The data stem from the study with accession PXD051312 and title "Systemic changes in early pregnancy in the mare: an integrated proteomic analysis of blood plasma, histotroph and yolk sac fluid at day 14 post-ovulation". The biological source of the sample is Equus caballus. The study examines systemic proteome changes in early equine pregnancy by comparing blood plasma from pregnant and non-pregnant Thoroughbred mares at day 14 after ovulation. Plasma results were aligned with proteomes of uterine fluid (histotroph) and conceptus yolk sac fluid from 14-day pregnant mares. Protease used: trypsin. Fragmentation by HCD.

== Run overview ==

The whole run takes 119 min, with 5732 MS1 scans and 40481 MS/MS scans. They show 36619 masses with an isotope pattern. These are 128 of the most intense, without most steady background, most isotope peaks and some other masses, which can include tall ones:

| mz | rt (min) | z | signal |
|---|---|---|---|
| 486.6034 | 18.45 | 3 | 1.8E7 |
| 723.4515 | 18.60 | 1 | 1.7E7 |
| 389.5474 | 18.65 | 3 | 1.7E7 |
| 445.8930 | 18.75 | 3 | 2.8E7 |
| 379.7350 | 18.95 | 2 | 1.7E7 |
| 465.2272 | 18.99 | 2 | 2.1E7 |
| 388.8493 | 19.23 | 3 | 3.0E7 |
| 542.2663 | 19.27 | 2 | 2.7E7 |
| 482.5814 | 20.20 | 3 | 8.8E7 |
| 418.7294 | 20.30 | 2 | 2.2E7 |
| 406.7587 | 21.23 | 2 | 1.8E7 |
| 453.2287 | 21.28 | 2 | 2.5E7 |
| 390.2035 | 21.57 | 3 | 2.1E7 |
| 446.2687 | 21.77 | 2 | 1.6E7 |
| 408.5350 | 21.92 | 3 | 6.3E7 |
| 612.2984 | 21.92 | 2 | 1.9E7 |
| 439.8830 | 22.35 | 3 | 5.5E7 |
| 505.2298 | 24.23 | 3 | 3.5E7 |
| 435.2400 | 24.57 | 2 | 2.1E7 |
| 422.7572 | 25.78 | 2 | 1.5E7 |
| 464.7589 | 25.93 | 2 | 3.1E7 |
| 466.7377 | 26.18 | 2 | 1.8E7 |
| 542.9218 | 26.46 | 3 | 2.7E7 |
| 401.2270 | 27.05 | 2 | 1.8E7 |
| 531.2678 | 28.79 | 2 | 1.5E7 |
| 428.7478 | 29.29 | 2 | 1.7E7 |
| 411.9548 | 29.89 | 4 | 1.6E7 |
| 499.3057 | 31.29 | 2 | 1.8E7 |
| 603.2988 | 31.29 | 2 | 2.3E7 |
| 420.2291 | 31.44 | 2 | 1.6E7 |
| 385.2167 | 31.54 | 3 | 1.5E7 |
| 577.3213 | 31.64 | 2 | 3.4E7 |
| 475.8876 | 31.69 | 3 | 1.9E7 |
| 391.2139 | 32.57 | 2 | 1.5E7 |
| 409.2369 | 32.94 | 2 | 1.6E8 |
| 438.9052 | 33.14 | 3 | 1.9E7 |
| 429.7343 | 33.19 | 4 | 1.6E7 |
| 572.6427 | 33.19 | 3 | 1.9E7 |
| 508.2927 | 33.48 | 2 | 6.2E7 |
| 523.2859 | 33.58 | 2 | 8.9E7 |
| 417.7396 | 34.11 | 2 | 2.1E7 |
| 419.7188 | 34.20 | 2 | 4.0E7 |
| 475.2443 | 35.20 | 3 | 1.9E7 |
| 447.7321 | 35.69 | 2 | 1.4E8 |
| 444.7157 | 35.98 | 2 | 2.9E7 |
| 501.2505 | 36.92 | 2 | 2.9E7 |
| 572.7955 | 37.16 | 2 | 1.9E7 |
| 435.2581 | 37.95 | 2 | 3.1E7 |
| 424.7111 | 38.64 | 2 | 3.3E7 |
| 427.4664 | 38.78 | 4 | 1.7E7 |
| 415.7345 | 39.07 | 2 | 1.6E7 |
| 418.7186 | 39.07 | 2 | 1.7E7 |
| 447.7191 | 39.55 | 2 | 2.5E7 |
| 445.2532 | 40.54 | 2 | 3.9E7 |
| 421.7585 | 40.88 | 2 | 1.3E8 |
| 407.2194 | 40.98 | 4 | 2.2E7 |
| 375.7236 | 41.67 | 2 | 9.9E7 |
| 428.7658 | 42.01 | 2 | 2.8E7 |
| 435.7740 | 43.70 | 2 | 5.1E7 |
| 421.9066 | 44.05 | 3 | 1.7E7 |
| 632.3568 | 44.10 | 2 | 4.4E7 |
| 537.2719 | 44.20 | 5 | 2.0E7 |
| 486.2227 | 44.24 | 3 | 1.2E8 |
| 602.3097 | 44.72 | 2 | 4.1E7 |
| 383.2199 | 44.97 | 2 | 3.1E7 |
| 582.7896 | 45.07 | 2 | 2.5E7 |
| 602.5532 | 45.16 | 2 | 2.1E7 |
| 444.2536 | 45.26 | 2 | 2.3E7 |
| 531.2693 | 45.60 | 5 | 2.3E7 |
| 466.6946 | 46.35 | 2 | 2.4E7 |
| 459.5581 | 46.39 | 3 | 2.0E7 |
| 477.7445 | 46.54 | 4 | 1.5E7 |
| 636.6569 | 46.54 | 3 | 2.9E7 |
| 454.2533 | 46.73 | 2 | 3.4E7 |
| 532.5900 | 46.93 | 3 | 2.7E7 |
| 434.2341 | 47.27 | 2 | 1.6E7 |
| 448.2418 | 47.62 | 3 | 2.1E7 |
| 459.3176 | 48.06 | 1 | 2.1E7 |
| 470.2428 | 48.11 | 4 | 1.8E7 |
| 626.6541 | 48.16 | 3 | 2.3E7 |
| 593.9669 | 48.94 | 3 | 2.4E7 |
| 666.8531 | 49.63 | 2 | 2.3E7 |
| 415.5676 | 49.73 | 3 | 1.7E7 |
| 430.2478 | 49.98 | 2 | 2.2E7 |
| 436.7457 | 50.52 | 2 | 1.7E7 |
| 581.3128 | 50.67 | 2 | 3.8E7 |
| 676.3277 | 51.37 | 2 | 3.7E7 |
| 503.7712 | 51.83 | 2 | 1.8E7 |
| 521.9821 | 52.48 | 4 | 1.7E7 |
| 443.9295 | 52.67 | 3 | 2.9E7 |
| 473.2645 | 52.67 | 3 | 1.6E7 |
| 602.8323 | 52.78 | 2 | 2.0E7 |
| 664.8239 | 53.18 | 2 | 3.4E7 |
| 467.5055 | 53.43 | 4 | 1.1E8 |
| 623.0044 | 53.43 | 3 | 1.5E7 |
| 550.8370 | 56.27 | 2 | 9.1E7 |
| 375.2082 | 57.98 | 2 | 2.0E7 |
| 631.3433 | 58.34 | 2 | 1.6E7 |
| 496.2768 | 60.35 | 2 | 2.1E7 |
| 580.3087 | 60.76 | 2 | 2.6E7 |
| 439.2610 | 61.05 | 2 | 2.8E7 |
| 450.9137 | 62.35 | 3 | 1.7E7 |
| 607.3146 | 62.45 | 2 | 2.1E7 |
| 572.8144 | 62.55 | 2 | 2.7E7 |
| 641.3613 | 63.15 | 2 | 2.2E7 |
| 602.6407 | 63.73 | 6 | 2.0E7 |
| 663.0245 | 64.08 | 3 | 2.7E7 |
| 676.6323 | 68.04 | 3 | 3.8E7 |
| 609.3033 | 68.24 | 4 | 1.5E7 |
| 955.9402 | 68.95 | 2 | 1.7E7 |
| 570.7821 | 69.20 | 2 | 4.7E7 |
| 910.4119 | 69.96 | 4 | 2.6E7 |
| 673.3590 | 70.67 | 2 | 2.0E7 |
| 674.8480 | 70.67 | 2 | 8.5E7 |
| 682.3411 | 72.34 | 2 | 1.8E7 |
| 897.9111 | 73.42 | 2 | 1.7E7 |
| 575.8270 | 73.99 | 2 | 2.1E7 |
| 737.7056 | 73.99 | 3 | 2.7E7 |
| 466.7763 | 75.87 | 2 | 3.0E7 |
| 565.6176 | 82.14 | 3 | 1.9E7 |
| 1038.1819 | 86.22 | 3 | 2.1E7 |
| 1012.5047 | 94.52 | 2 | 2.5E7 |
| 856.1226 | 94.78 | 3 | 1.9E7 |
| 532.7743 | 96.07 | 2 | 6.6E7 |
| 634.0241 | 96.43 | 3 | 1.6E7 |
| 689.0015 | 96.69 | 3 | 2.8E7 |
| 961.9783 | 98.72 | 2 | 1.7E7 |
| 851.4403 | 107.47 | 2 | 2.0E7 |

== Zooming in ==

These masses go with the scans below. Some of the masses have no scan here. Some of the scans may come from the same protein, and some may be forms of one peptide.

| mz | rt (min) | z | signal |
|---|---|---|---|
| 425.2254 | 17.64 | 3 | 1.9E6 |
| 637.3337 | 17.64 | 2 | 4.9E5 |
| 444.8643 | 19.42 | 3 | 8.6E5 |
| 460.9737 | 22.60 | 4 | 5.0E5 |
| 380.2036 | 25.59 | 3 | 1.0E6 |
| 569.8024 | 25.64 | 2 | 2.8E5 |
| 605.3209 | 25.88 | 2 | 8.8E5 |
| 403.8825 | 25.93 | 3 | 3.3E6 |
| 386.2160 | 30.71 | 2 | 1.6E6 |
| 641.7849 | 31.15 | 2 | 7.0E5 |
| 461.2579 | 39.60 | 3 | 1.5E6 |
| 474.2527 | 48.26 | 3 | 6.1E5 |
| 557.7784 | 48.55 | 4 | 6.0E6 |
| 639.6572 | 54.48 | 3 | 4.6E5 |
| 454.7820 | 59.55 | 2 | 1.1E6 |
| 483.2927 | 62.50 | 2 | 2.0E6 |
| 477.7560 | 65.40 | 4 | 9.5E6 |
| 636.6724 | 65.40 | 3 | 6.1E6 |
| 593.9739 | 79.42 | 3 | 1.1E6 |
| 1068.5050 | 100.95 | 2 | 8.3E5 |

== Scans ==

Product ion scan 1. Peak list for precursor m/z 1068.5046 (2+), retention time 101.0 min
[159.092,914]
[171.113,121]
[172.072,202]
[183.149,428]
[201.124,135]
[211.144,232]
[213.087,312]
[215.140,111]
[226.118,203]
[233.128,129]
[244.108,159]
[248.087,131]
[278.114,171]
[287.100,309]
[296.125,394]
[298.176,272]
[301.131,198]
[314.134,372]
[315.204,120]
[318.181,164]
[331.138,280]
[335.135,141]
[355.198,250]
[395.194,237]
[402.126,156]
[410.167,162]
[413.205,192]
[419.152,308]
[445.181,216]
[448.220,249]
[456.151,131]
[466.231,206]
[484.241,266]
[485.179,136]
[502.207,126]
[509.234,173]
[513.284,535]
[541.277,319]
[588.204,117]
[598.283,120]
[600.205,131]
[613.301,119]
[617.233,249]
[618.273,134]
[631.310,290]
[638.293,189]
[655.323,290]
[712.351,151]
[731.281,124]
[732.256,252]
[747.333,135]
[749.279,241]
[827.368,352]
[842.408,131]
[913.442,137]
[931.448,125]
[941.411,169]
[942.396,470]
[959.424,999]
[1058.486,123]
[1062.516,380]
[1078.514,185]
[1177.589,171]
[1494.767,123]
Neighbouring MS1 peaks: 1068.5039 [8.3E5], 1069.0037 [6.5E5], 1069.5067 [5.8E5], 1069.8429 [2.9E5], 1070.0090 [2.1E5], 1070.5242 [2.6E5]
Matched peaks: y2 at 248.087 | y4 at 419.152 | y7 at 749.279 | y9 at 959.424 | y10 at 1058.486 | b2 at 171.113 | b4 at 448.220 | b9 at 931.448 | b10 at 1078.514 | b11 at 1177.589 | y3-H2O at 287.100 | y4-NH3 at 402.126 | y5-NH3 at 588.204 | y7-H2O at 731.281 | y7-NH3 at 732.256 | y9-H2O at 941.411 | y9-NH3 at 942.396 | b8-H2O at 842.408 | b9-H2O at 913.442 | int. PDT-H2O at 296.125 | int. PIS at 298.176 | int. PDT at 314.134 | int. VAF at 318.181 | int. SGW at 331.138 | int. GYN at 335.135 | int. PISG at 355.198 | int. PDTV at 413.205 | int. SGWN at 445.181 | int. PDTVA at 484.241 | int. PISGW at 541.277 | int. PDTVAF at 631.310 | int. PISGWN at 655.323 | imm. W at 159.092
Sequence: IGYNPDTVAFVPISGWNGDN [highly likely, 90%]
Protein: Elongation factor 1-alpha 1 (EEF1A1, A2Q0Z0)

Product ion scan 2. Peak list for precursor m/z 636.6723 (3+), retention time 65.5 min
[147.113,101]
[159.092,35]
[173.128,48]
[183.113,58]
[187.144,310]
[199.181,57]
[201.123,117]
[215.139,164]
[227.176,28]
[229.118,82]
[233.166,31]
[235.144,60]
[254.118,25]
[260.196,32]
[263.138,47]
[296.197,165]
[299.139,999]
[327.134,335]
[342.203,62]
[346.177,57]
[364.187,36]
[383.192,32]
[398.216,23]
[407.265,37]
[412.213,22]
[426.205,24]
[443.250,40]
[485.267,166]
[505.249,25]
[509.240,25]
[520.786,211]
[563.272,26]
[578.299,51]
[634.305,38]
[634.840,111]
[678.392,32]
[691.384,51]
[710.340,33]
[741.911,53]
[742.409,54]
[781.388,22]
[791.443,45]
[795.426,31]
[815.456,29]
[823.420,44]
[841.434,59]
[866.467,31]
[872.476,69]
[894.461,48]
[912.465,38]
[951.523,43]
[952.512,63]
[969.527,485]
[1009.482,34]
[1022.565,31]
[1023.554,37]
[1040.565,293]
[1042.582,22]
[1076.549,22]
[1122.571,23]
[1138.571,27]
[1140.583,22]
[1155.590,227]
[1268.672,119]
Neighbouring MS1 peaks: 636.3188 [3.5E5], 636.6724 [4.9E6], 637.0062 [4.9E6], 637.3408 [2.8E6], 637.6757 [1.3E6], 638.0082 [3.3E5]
Matched peaks: y1 at 147.113 | y2 at 260.196 | y3 at 407.265 | y5 at 678.392 | y6 at 815.456 | y7 at 872.476 | y8 at 969.527 | y8^2+ at 485.267 | y9 at 1040.565 | y9^2+ at 520.786 | y10 at 1155.590 | y10^2+ at 578.299 | y11 at 1268.672 | y11^2+ at 634.840 | y12^2+ at 691.384 | y13^2+ at 741.911 | y14^2+ at 791.443 | b2 at 327.134 | b3 at 426.205 | y8-H2O at 951.523 | y10-NH3 at 1138.571 | b4-H2O at 509.240 | a2 at 299.139 | int. VT-CO at 173.128 | int. VT-H2O at 183.113 | int. TI-CO at 187.144 | int. II-CO at 199.181 | int. VT at 201.123 | int. TI at 215.139 | int. II at 227.176 | int. ID at 229.118 | int. YV-CO at 235.144 | int. YV at 263.138 | int. IID at 342.203 | int. YVT-H2O at 346.177 | int. YVT at 364.187 | int. TIID at 443.250 | int. PGHRD at 563.272 | int. PGHRDF at 710.340 | y13^2+ M+1 at 742.409
Sequence: YYVTIIDAPGHRDFIK [almost certain, 99%]
Protein: Elongation factor 1-alpha 1 (EEF1A1, A2Q0Z0)

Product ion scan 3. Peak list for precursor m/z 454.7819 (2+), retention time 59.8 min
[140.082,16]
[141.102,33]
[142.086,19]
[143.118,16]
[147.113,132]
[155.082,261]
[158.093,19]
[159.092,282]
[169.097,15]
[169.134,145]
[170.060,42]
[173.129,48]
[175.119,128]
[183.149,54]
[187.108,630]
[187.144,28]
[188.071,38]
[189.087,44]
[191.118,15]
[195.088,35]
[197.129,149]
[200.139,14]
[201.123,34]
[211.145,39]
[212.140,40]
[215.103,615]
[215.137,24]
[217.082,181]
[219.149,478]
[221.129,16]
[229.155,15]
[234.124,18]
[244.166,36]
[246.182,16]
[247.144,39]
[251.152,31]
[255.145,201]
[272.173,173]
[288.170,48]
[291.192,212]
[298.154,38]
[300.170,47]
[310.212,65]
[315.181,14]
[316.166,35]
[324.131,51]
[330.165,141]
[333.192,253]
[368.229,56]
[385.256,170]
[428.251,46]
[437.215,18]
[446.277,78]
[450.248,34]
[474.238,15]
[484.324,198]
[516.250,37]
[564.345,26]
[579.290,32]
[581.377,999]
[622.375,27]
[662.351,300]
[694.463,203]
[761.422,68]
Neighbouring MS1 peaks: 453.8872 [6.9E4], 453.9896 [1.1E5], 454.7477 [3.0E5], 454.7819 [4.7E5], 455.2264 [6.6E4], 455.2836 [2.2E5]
Matched peaks: y1 at 175.119 | y3 at 385.256 | y4 at 484.324 | y5 at 581.377 | y5^2+ at 291.192 | y6 at 694.463 | b2 at 215.103 | y1-NH3 at 158.093 | y3-NH3 at 368.229 | y5-NH3 at 564.345 | a2 at 187.108 | int. PV-CO at 169.134 | int. LP-CO at 183.149 | int. PV at 197.129 | int. LP at 211.145 | int. LPV at 310.212
Sequence: VDLPVPLR [more likely than not, 65%]; VDPLVPLR [less likely, 10%]
The peaks leave doubt about the order of one residue pair.

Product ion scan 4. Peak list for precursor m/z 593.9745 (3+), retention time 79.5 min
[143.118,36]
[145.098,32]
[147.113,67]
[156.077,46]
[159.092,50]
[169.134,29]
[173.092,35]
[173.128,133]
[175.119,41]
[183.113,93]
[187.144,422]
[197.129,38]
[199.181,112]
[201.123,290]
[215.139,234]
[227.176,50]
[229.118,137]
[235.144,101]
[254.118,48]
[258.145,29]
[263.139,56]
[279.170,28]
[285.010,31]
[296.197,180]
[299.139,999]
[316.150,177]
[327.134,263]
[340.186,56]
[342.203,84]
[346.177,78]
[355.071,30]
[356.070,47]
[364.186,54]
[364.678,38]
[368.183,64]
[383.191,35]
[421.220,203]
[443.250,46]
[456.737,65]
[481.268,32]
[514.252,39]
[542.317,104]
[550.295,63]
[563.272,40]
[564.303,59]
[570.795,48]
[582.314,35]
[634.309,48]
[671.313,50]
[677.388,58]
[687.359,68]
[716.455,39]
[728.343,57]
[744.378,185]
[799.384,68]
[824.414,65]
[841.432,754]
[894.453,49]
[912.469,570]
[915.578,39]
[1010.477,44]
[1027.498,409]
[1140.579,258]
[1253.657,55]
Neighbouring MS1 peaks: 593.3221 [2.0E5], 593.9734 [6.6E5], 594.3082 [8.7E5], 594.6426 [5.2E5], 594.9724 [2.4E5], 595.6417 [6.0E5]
Against scan 2, this peptide measures about 128.09 Da lighter. Recurring here: scan 2's b2. Shifted by that mass: that scan's y3 to 279.170 (y2 here), y5 to 550.295 (y4 here), y6 to 687.359 (y5 here), y7 to 744.378 (y6 here), y8 to 841.432 (y7 here).
Matched peaks: y2 at 279.170 | y4 at 550.295 | y5 at 687.359 | y6 at 744.378 | y7 at 841.432 | y7^2+ at 421.220 | y8 at 912.469 | y8^2+ at 456.737 | y9 at 1027.498 | y9^2+ at 514.252 | y10 at 1140.579 | y10^2+ at 570.795 | y11 at 1253.657 | b2 at 327.134 | y8-H2O at 894.453 | y9-NH3 at 1010.477 | a2 at 299.139 | int. VT-CO at 173.128 | int. VT-H2O at 183.113 | int. TI-CO at 187.144 | int. TI-H2O at 197.129 | int. II-CO at 199.181 | int. VT at 201.123 | int. TI at 215.139 | int. II at 227.176 | int. ID at 229.118 | int. YV-CO at 235.144 | int. YV at 263.139 | int. IID at 342.203 | int. YVT-H2O at 346.177 | int. YVT at 364.186 | int. TIID at 443.250 | int. PGHRD at 563.272
Sequence: YYVTIIDAPGHRDFI [almost certain, 99%]
Protein: Elongation factor 1-alpha 1 (EEF1A1, A2Q0Z0)

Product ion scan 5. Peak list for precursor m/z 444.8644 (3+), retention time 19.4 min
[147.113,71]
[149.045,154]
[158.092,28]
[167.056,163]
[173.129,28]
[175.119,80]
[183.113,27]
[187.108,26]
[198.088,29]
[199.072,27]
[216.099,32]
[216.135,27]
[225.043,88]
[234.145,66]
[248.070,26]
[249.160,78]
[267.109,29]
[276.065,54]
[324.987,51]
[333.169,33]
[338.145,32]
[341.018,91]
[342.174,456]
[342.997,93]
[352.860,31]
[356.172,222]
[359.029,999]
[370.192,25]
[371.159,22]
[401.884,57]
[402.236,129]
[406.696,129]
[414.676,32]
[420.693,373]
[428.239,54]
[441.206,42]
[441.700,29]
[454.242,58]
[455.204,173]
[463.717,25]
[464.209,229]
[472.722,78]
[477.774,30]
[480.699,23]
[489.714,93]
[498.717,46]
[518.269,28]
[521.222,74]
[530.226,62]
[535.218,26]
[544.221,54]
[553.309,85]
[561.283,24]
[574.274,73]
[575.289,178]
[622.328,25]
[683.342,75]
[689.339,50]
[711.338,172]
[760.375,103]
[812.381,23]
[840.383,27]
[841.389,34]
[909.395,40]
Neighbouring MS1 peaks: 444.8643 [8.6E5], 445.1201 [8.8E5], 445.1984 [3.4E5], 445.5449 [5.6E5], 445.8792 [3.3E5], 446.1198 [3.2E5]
Matched peaks: no assignments
Sequence: not identified

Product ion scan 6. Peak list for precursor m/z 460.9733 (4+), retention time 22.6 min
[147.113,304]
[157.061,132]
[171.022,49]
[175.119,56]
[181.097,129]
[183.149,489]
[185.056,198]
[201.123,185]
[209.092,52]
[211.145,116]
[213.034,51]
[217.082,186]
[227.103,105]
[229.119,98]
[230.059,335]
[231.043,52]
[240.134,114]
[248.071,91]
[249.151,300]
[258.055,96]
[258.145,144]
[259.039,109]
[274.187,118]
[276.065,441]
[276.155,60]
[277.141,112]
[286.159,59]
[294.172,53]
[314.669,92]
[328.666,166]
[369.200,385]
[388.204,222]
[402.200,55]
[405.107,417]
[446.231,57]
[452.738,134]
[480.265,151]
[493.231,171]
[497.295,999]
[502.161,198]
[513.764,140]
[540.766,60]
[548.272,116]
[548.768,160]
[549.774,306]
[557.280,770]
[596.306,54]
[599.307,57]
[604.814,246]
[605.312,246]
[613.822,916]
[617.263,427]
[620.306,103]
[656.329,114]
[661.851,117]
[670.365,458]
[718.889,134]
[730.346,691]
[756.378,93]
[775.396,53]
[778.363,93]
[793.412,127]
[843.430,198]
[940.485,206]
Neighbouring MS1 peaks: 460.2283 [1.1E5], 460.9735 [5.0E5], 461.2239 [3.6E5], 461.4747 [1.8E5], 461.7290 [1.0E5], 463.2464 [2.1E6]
Matched peaks: y1 at 147.113 | y4 at 497.295 | y4^2+ at 249.151 | y7 at 756.378 | y9^2+ at 513.764 | y10^2+ at 557.280 | y11^2+ at 613.822 | y12^2+ at 670.365 | y13^2+ at 718.889 | b2 at 276.065 | b3 at 405.107 | b4 at 502.161 | y4-NH3 at 480.265 | y10-H2O^2+ at 548.272 | y10-NH3^2+ at 548.768 | y11-H2O^2+ at 604.814 | y11-NH3^2+ at 605.312 | y12-NH3^2+ at 661.851 | b2-H2O at 258.055 | a2 at 248.071 | int. PI-CO at 183.149 | int. LS at 201.123 | int. EP-H2O at 209.092 | int. PI at 211.145 | int. EP at 227.103
Sequence: C(cam)DEPILSNRSGDHRGK [almost certain, 99%]
Protein: Phosphatidylethanolamine-binding protein 1 (PEBP1, A0A9L0SYJ1)

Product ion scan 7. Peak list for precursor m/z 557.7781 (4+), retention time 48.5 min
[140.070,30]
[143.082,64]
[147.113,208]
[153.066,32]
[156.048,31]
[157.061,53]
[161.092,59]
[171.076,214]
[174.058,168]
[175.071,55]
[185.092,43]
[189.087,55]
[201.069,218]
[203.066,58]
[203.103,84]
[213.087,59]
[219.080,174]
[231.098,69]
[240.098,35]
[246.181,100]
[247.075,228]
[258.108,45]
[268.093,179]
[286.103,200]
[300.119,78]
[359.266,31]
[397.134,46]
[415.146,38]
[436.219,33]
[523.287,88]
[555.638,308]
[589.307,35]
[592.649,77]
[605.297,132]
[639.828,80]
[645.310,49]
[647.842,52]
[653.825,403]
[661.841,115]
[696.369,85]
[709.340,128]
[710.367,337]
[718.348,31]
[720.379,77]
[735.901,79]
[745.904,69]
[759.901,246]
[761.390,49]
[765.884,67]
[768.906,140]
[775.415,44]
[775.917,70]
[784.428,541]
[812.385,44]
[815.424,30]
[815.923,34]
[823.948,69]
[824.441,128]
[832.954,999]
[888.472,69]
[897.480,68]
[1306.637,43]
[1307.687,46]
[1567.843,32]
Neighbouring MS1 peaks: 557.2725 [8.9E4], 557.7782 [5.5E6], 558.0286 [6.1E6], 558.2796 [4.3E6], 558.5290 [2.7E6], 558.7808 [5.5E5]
Matched peaks: y1 at 147.113 | y2 at 246.181 | y3 at 359.266 | y11^2+ at 735.901 | y12 at 1567.843 | y12^2+ at 784.428 | y12^3+ at 523.287 | y13^2+ at 832.954 | y13^3+ at 555.638 | y14^2+ at 897.480 | b2 at 247.075 | y12-H2O^2+ at 775.415 | y12-NH3^2+ at 775.917 | y13-H2O^2+ at 823.948 | y13-NH3^2+ at 824.441 | y14-H2O^2+ at 888.472 | a2 at 219.080 | int. ST-CO at 161.092 | int. ST-H2O at 171.076 | int. DS-CO at 175.071 | int. ST at 189.087 | int. DS at 203.066 | int. TE-CO at 203.103 | int. TE-H2O at 213.087 | int. TE at 231.098
Sequence: MDSTEPPYSQK(me2)RYEEIVK [less likely, 30%]
Protein: Elongation factor 1-alpha 1 (EEF1A1, A2Q0Z0), if the peptide is right

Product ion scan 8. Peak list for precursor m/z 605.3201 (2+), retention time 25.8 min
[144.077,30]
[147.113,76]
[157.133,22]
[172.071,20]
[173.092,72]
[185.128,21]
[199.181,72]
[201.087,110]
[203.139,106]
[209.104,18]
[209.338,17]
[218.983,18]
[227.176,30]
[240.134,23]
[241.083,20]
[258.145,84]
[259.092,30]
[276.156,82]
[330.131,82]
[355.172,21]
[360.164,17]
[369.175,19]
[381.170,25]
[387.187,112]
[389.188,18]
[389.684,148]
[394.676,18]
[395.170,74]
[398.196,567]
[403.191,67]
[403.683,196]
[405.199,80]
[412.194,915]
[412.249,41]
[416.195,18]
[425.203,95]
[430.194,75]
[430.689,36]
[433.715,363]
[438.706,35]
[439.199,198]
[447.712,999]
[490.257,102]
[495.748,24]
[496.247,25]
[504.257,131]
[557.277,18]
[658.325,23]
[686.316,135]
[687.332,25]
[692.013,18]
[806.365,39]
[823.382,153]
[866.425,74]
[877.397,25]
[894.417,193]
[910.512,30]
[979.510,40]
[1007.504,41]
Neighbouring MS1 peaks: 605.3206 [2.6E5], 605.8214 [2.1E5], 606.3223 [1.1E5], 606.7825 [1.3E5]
Matched peaks: y2 at 203.139 | y8 at 910.512 | b2 at 172.071 | b5 at 557.277 | b6 at 686.316 | b7 at 823.382 | b7^2+ at 412.194 | b8 at 894.417 | b8^2+ at 447.712 | b9 at 1007.504 | b9^2+ at 504.257 | y2-H2O at 185.128 | b7-NH3 at 806.365 | b7-H2O^2+ at 403.191 | b7-NH3^2+ at 403.683 | b8-NH3 at 877.397 | b8-H2O^2+ at 438.706 | b8-NH3^2+ at 439.199 | b9-NH3^2+ at 495.748 | a2 at 144.077 | a6 at 658.325 | a8 at 866.425 | a9 at 979.510 | int. LL-CO at 199.181 | int. HA at 209.104 | int. LL at 227.176 | b9-NH3^2+ M+1 at 496.247
Sequence: NGQTREHALLA [almost certain, 99%]
Protein: Elongation factor 1-alpha 1 (EEF1A1, A2Q0Z0)

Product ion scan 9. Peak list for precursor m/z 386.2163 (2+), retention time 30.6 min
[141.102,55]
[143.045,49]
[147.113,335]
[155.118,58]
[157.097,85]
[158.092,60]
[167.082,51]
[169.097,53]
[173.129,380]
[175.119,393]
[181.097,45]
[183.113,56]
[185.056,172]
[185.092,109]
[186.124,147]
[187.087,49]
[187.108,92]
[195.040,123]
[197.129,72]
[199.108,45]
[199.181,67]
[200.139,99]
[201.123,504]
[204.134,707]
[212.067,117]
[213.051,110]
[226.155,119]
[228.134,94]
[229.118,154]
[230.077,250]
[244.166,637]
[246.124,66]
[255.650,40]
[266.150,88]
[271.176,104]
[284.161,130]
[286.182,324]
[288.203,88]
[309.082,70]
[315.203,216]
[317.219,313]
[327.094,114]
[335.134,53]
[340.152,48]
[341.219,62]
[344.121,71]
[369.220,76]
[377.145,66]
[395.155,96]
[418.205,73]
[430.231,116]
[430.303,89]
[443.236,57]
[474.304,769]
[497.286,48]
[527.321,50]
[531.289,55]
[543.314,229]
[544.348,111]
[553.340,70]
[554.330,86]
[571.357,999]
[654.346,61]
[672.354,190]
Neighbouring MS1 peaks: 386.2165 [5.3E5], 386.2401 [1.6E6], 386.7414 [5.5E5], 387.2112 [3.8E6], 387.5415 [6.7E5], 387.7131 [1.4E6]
Matched peaks: y1 at 147.113 | y2 at 244.166 | y3 at 315.203 | y5 at 543.314 | y6 at 672.354 | b2 at 229.118 | y2-H2O at 226.155 | y6-H2O at 654.346 | b3-H2O at 340.152 | a2 at 201.123
Sequence: VEEVAPK [more likely than not, 75%]
Protein: Neurofilament medium polypeptide (NEFM, F6ZB48), if the peptide is right
Probably co-isolated: DNNLLGK (2+), giving y2 at 204.134 | b2 at 230.077 | y3 at 317.219 | b3 at 344.121 | y4 at 430.303 | y5 at 544.348

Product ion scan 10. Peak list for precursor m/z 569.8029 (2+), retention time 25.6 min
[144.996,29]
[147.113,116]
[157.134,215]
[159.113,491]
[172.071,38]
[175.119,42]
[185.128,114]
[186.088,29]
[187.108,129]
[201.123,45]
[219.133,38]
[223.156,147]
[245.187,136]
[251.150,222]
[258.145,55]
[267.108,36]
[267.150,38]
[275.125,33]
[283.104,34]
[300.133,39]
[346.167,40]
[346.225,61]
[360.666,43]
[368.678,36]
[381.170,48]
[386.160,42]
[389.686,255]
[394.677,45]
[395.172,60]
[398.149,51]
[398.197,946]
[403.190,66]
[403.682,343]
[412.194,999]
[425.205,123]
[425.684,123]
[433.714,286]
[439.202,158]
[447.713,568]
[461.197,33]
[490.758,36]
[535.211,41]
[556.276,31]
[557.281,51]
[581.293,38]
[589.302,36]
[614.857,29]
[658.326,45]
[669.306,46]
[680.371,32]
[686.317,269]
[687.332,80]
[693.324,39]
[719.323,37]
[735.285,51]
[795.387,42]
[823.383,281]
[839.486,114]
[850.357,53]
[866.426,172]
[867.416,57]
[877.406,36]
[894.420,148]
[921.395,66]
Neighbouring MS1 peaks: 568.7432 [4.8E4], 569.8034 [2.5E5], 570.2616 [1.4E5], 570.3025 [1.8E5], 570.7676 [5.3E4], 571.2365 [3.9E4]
Relative to scan 8, the neutral mass is about 71.03 Da lighter. The peaks in common include that scan's b2, b5, b6, b7, b7^2+, b8 and b8^2+. Shifted by that mass: scan 8's y8 to 839.486 (y7 here).
Matched peaks: y2 at 245.187 | y7 at 839.486 | b2 at 172.071 | b3 at 300.133 | b5 at 557.281 | b6 at 686.317 | b7 at 823.383 | b7^2+ at 412.194 | b8 at 894.420 | b8^2+ at 447.713 | b3-NH3 at 283.104 | b6-NH3 at 669.306 | b7-H2O^2+ at 403.190 | b7-NH3^2+ at 403.682 | b8-NH3 at 877.406 | b8-NH3^2+ at 439.202 | a6 at 658.326 | a7 at 795.387 | a8 at 866.426 | int. AL-CO at 157.134 | int. AL at 185.128 | int. GQ at 186.088 | int. EH at 267.108
Sequence: NGQTREHALL [highly likely, 95%]
Protein: Elongation factor 1-alpha 1 (EEF1A1, A2Q0Z0)

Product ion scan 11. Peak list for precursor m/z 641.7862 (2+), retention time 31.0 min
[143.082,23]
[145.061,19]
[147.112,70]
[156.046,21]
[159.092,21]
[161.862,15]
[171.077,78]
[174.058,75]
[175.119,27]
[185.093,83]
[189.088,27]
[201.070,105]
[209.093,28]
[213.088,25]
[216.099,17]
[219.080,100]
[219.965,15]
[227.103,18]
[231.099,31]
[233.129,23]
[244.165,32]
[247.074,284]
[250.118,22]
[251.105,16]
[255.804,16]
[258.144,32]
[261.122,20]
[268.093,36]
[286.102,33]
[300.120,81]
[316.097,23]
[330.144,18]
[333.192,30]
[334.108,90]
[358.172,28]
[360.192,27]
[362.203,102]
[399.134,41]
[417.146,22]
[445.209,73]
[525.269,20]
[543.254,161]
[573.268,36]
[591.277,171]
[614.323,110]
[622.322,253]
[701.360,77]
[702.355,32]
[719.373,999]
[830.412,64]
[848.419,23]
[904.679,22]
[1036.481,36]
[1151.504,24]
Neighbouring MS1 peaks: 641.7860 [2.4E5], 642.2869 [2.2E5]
Matched peaks: y1 at 147.112 | y3 at 362.203 | y4 at 525.269 | y5 at 622.322 | y6 at 719.373 | y6^2+ at 360.192 | y7 at 848.419 | y9 at 1036.481 | y10 at 1151.504 | b2 at 247.074 | b3 at 334.108 | y2-NH3 at 258.144 | y6-H2O at 701.360 | y6-NH3 at 702.355 | y7-H2O at 830.412 | b3-H2O at 316.097 | b4-H2O at 417.146 | a2 at 219.080 | int. ST-H2O at 171.077 | int. ST at 189.088 | int. EP-H2O at 209.093 | int. TE-H2O at 213.088 | int. SQ at 216.099 | int. EP at 227.103 | int. TE at 231.099 | int. PY-CO at 233.129 | int. YS at 251.105 | int. PY at 261.122 | int. PPYS at 445.209 | int. PPYSQ at 573.268
Sequence: MDSTEPPYSQK [almost certain, 99%]
Protein: Elongation factor 1-alpha 1 (EEF1A1, A2Q0Z0)

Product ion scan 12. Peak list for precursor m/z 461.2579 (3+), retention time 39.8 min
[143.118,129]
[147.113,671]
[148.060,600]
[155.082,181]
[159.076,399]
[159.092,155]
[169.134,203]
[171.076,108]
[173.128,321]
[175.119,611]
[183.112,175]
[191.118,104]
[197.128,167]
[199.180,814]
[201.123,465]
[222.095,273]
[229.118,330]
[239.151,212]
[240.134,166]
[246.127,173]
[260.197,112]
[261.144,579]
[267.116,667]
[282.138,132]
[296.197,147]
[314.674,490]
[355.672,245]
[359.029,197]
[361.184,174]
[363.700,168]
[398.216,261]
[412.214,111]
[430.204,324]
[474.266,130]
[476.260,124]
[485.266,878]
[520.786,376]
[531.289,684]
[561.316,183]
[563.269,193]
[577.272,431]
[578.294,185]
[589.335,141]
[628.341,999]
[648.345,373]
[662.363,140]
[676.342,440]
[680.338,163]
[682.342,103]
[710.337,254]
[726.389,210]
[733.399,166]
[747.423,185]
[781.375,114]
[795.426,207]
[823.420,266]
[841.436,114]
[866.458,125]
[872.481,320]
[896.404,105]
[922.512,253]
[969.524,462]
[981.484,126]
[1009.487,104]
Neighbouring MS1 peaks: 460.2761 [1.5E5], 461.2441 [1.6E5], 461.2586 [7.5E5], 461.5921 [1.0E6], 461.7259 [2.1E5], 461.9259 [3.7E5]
Relative to scan 2, the neutral mass is about 526.24 Da lighter. Shared peaks include that scan's y1, y2, y7, y8, y8^2+, y9^2+ and y10^2+.
Matched peaks: y1 at 147.113 | y2 at 260.197 | y7 at 872.481 | y8 at 969.524 | y8^2+ at 485.266 | y9^2+ at 520.786 | y10^2+ at 578.294 | y8-H2O^2+ at 476.260 | a2 at 199.180 | int. PGHRD at 563.269 | int. PGHRDF at 710.337
Sequence: IIDAPGHRDFIK [almost certain, 99%]
Protein: Elongation factor 1-alpha 1 (EEF1A1, A2Q0Z0)

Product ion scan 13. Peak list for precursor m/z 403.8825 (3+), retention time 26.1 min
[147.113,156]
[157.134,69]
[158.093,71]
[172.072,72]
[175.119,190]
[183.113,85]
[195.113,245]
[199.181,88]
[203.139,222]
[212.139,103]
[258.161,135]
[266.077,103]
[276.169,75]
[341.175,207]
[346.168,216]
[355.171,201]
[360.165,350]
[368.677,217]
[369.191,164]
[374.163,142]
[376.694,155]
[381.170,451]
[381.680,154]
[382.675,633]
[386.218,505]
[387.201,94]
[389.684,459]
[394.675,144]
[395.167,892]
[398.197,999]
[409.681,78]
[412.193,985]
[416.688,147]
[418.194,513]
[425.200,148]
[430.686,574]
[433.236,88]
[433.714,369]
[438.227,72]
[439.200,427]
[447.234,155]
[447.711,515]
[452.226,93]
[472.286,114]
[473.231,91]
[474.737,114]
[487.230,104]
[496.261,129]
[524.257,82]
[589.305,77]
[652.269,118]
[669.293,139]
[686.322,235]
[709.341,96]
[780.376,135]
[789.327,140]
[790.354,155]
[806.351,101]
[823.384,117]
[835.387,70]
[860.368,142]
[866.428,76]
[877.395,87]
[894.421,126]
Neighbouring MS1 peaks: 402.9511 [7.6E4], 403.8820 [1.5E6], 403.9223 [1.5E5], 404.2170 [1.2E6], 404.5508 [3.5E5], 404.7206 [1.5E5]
Same neutral mass as scan 8, in a different charge state and at about the same time. The peaks in common include scan 8's b2, b6, b7, b7^2+, b8, b8^2+ and y2.
Matched peaks: y2 at 203.139 | b2 at 172.072 | b6 at 686.322 | b7 at 823.384 | b7^2+ at 412.193 | b8 at 894.421 | b8^2+ at 447.711 | b6-NH3 at 669.293 | b7-NH3 at 806.351 | b8-NH3 at 877.395 | b8-NH3^2+ at 439.200 | a8 at 866.428 | int. TRE-H2O at 369.191 | int. QTR at 386.218 | int. TRE at 387.201 | int. TREH at 524.257
Sequence: NGQTREHALLA [almost certain, 98%]
Protein: Elongation factor 1-alpha 1 (EEF1A1, A2Q0Z0)

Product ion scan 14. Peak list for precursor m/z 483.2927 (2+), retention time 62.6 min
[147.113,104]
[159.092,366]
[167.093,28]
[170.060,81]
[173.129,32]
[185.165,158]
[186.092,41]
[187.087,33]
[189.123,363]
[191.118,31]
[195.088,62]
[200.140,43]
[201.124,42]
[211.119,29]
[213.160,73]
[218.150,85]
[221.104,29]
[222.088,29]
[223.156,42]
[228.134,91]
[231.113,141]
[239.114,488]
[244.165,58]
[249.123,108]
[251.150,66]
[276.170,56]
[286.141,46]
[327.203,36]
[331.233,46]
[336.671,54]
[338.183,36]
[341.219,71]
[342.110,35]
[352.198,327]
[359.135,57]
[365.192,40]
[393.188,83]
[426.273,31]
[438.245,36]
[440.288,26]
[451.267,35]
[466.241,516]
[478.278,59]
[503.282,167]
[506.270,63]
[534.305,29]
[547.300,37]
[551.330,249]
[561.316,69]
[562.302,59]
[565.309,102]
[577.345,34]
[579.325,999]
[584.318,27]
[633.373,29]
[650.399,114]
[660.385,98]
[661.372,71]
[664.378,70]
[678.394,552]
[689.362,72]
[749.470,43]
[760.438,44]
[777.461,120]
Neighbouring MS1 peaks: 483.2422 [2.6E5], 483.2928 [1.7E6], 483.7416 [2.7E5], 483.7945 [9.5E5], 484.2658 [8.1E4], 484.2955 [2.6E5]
Matched peaks: y2 at 189.123 | b2 at 239.114 | b3 at 352.198 | b4 at 466.241 | b5 at 579.325 | b6 at 678.394 | b7 at 777.461 | b2-H2O at 221.104 | b5-H2O at 561.316 | b5-NH3 at 562.302 | b6-H2O at 660.385 | b6-NH3 at 661.372 | b7-NH3 at 760.438 | a2 at 211.119 | a4 at 438.245 | a5 at 551.330 | a6 at 650.399 | a7 at 749.470 | int. IV-CO at 185.165 | int. IN-CO at 200.140 | int. IV at 213.160 | int. HI-CO at 223.156 | int. IN at 228.134 | int. HI at 251.150 | int. NIV at 327.203 | int. INI at 341.219 | int. HIN at 365.192 | int. NIVV at 426.273 | int. INIV at 440.288 | int. HINI at 478.278
Sequence: THINIVVIG [almost certain, 99%]
Protein: Elongation factor 1-alpha 1 (EEF1A1, A2Q0Z0)

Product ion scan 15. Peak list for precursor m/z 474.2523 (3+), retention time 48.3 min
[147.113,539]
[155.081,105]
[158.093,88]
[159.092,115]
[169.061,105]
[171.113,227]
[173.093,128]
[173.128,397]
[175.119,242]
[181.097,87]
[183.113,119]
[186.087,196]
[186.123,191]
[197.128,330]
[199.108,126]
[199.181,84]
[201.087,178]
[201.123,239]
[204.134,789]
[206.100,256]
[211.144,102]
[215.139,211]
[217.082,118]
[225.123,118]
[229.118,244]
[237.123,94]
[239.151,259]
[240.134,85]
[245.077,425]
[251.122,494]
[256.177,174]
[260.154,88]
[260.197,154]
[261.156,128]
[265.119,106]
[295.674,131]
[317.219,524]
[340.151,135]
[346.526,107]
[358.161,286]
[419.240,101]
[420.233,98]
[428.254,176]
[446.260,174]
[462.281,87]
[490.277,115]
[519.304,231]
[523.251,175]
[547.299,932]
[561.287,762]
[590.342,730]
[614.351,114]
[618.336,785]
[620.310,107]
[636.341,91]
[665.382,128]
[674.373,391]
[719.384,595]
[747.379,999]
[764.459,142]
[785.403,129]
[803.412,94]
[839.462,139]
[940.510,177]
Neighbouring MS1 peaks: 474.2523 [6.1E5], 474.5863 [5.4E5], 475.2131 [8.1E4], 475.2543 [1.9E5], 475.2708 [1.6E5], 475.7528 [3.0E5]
Matched peaks: y1 at 147.113 | y2 at 204.134 | y3 at 317.219 | y4 at 446.260 | y5 at 561.287 | y6 at 674.373 | y7 at 803.412 | b2 at 256.177 | b3 at 419.240 | b4 at 490.277 | b5 at 547.299 | b6 at 618.336 | b7 at 747.379 | y2-H2O at 186.123 | y4-H2O at 428.254 | y7-H2O at 785.403 | b2-NH3 at 239.151 | a4 at 462.281 | a5 at 519.304 | a6 at 590.342 | a7 at 719.384 | int. LG at 171.113 | int. AE-CO at 173.093 | int. AE at 201.087 | int. ID-CO at 201.123 | int. DE-CO at 217.082 | int. ID at 229.118 | int. DE at 245.077 | int. EID-H2O at 340.151 | int. EID at 358.161
Sequence: VRYAGAEIDELGK [almost certain, 99%]
Protein: Phosphatidylethanolamine-binding protein 1 (PEBP1, A0A9L0SYJ1)

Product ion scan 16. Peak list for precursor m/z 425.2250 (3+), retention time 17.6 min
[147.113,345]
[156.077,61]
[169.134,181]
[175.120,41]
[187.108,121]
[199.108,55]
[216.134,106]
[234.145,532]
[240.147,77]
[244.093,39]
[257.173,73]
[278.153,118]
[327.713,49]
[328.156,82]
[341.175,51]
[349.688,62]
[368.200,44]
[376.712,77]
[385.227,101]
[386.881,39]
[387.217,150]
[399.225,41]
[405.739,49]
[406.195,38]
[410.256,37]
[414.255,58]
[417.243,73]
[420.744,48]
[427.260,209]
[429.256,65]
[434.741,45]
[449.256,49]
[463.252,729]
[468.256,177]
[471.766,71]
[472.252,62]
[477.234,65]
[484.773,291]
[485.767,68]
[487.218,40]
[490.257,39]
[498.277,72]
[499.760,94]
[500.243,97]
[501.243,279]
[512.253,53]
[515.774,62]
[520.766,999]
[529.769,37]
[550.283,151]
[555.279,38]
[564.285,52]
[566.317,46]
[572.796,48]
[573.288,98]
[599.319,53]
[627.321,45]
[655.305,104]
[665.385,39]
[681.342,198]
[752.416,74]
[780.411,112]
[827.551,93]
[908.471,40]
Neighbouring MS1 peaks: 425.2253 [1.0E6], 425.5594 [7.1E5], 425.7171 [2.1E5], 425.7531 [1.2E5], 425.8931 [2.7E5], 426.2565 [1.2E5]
Matched peaks: y1 at 147.113 | y2 at 234.145 | y4 at 406.195 | y5 at 477.234 | y11^3+ at 386.881 | b6^2+ at 349.688 | b7^2+ at 399.225 | b8^2+ at 434.741 | b9^2+ at 463.252 | b10^2+ at 520.766 | b11^2+ at 564.285 | y2-H2O at 216.134 | b5-H2O at 566.317 | b6-NH3 at 681.342 | b6-NH3^2+ at 341.175 | b7-NH3 at 780.411 | b9-NH3 at 908.471 | b10-NH3^2+ at 512.253 | b11-H2O^2+ at 555.279 | a2 at 187.108 | int. AGD at 244.093
Sequence: DVRRGNVAGDSK [almost certain, 99%]
Protein: Elongation factor 1-alpha 1 (EEF1A1, A2Q0Z0)

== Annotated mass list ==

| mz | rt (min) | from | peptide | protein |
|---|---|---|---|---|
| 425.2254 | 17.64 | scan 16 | DVRRGNVAGDSK | EEF1A1 |
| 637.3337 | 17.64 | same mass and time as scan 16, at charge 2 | DVRRGNVAGDSK | EEF1A1 |
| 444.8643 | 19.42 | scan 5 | no label | - |
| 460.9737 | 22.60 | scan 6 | C(cam)DEPILSNRSGDHRGK | PEBP1 |
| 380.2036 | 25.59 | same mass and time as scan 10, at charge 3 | NGQTREHALL | EEF1A1 |
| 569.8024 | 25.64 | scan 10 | NGQTREHALL | EEF1A1 |
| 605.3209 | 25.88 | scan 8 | NGQTREHALLA | EEF1A1 |
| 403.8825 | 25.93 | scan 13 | NGQTREHALLA | EEF1A1 |
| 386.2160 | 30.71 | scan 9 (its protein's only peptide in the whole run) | VEEVAPK (uncertain) | NEFM, if the peptide is right (rests on one peptide) |
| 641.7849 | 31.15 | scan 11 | MDSTEPPYSQK | EEF1A1 |
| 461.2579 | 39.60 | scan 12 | IIDAPGHRDFIK | EEF1A1 |
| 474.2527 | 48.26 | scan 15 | VRYAGAEIDELGK | PEBP1 |
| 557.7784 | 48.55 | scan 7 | MDSTEPPYSQK(me2)RYEEIVK (only a guess) | EEF1A1, if the peptide is right |
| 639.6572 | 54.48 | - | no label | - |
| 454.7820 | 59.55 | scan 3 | VDLPVPLR (uncertain) | - |
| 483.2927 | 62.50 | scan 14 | THINIVVIG | EEF1A1 |
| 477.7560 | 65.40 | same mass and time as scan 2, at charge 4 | YYVTIIDAPGHRDFIK | EEF1A1 |
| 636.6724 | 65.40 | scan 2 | YYVTIIDAPGHRDFIK | EEF1A1 |
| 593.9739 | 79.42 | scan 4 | YYVTIIDAPGHRDFI | EEF1A1 |
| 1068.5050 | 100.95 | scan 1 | IGYNPDTVAFVPISGWNGDN | EEF1A1 |

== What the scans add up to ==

- Scans 1, 2, 4, 8, 10, 11, 12, 13, 14 and 16: 9 peptides of Elongation factor 1-alpha 1 (EEF1A1, A2Q0Z0). These scans cover residues 6-14, 85-100, 130-140, 155-165, 181-200 and 319-330 of its 462 residues. Scan 7 may belong here too.
- Scans 6 and 15: 2 peptides of Phosphatidylethanolamine-binding protein 1 (PEBP1, A0A9L0SYJ1). These scans cover residues 27-39 and 133-148 of its 209 residues.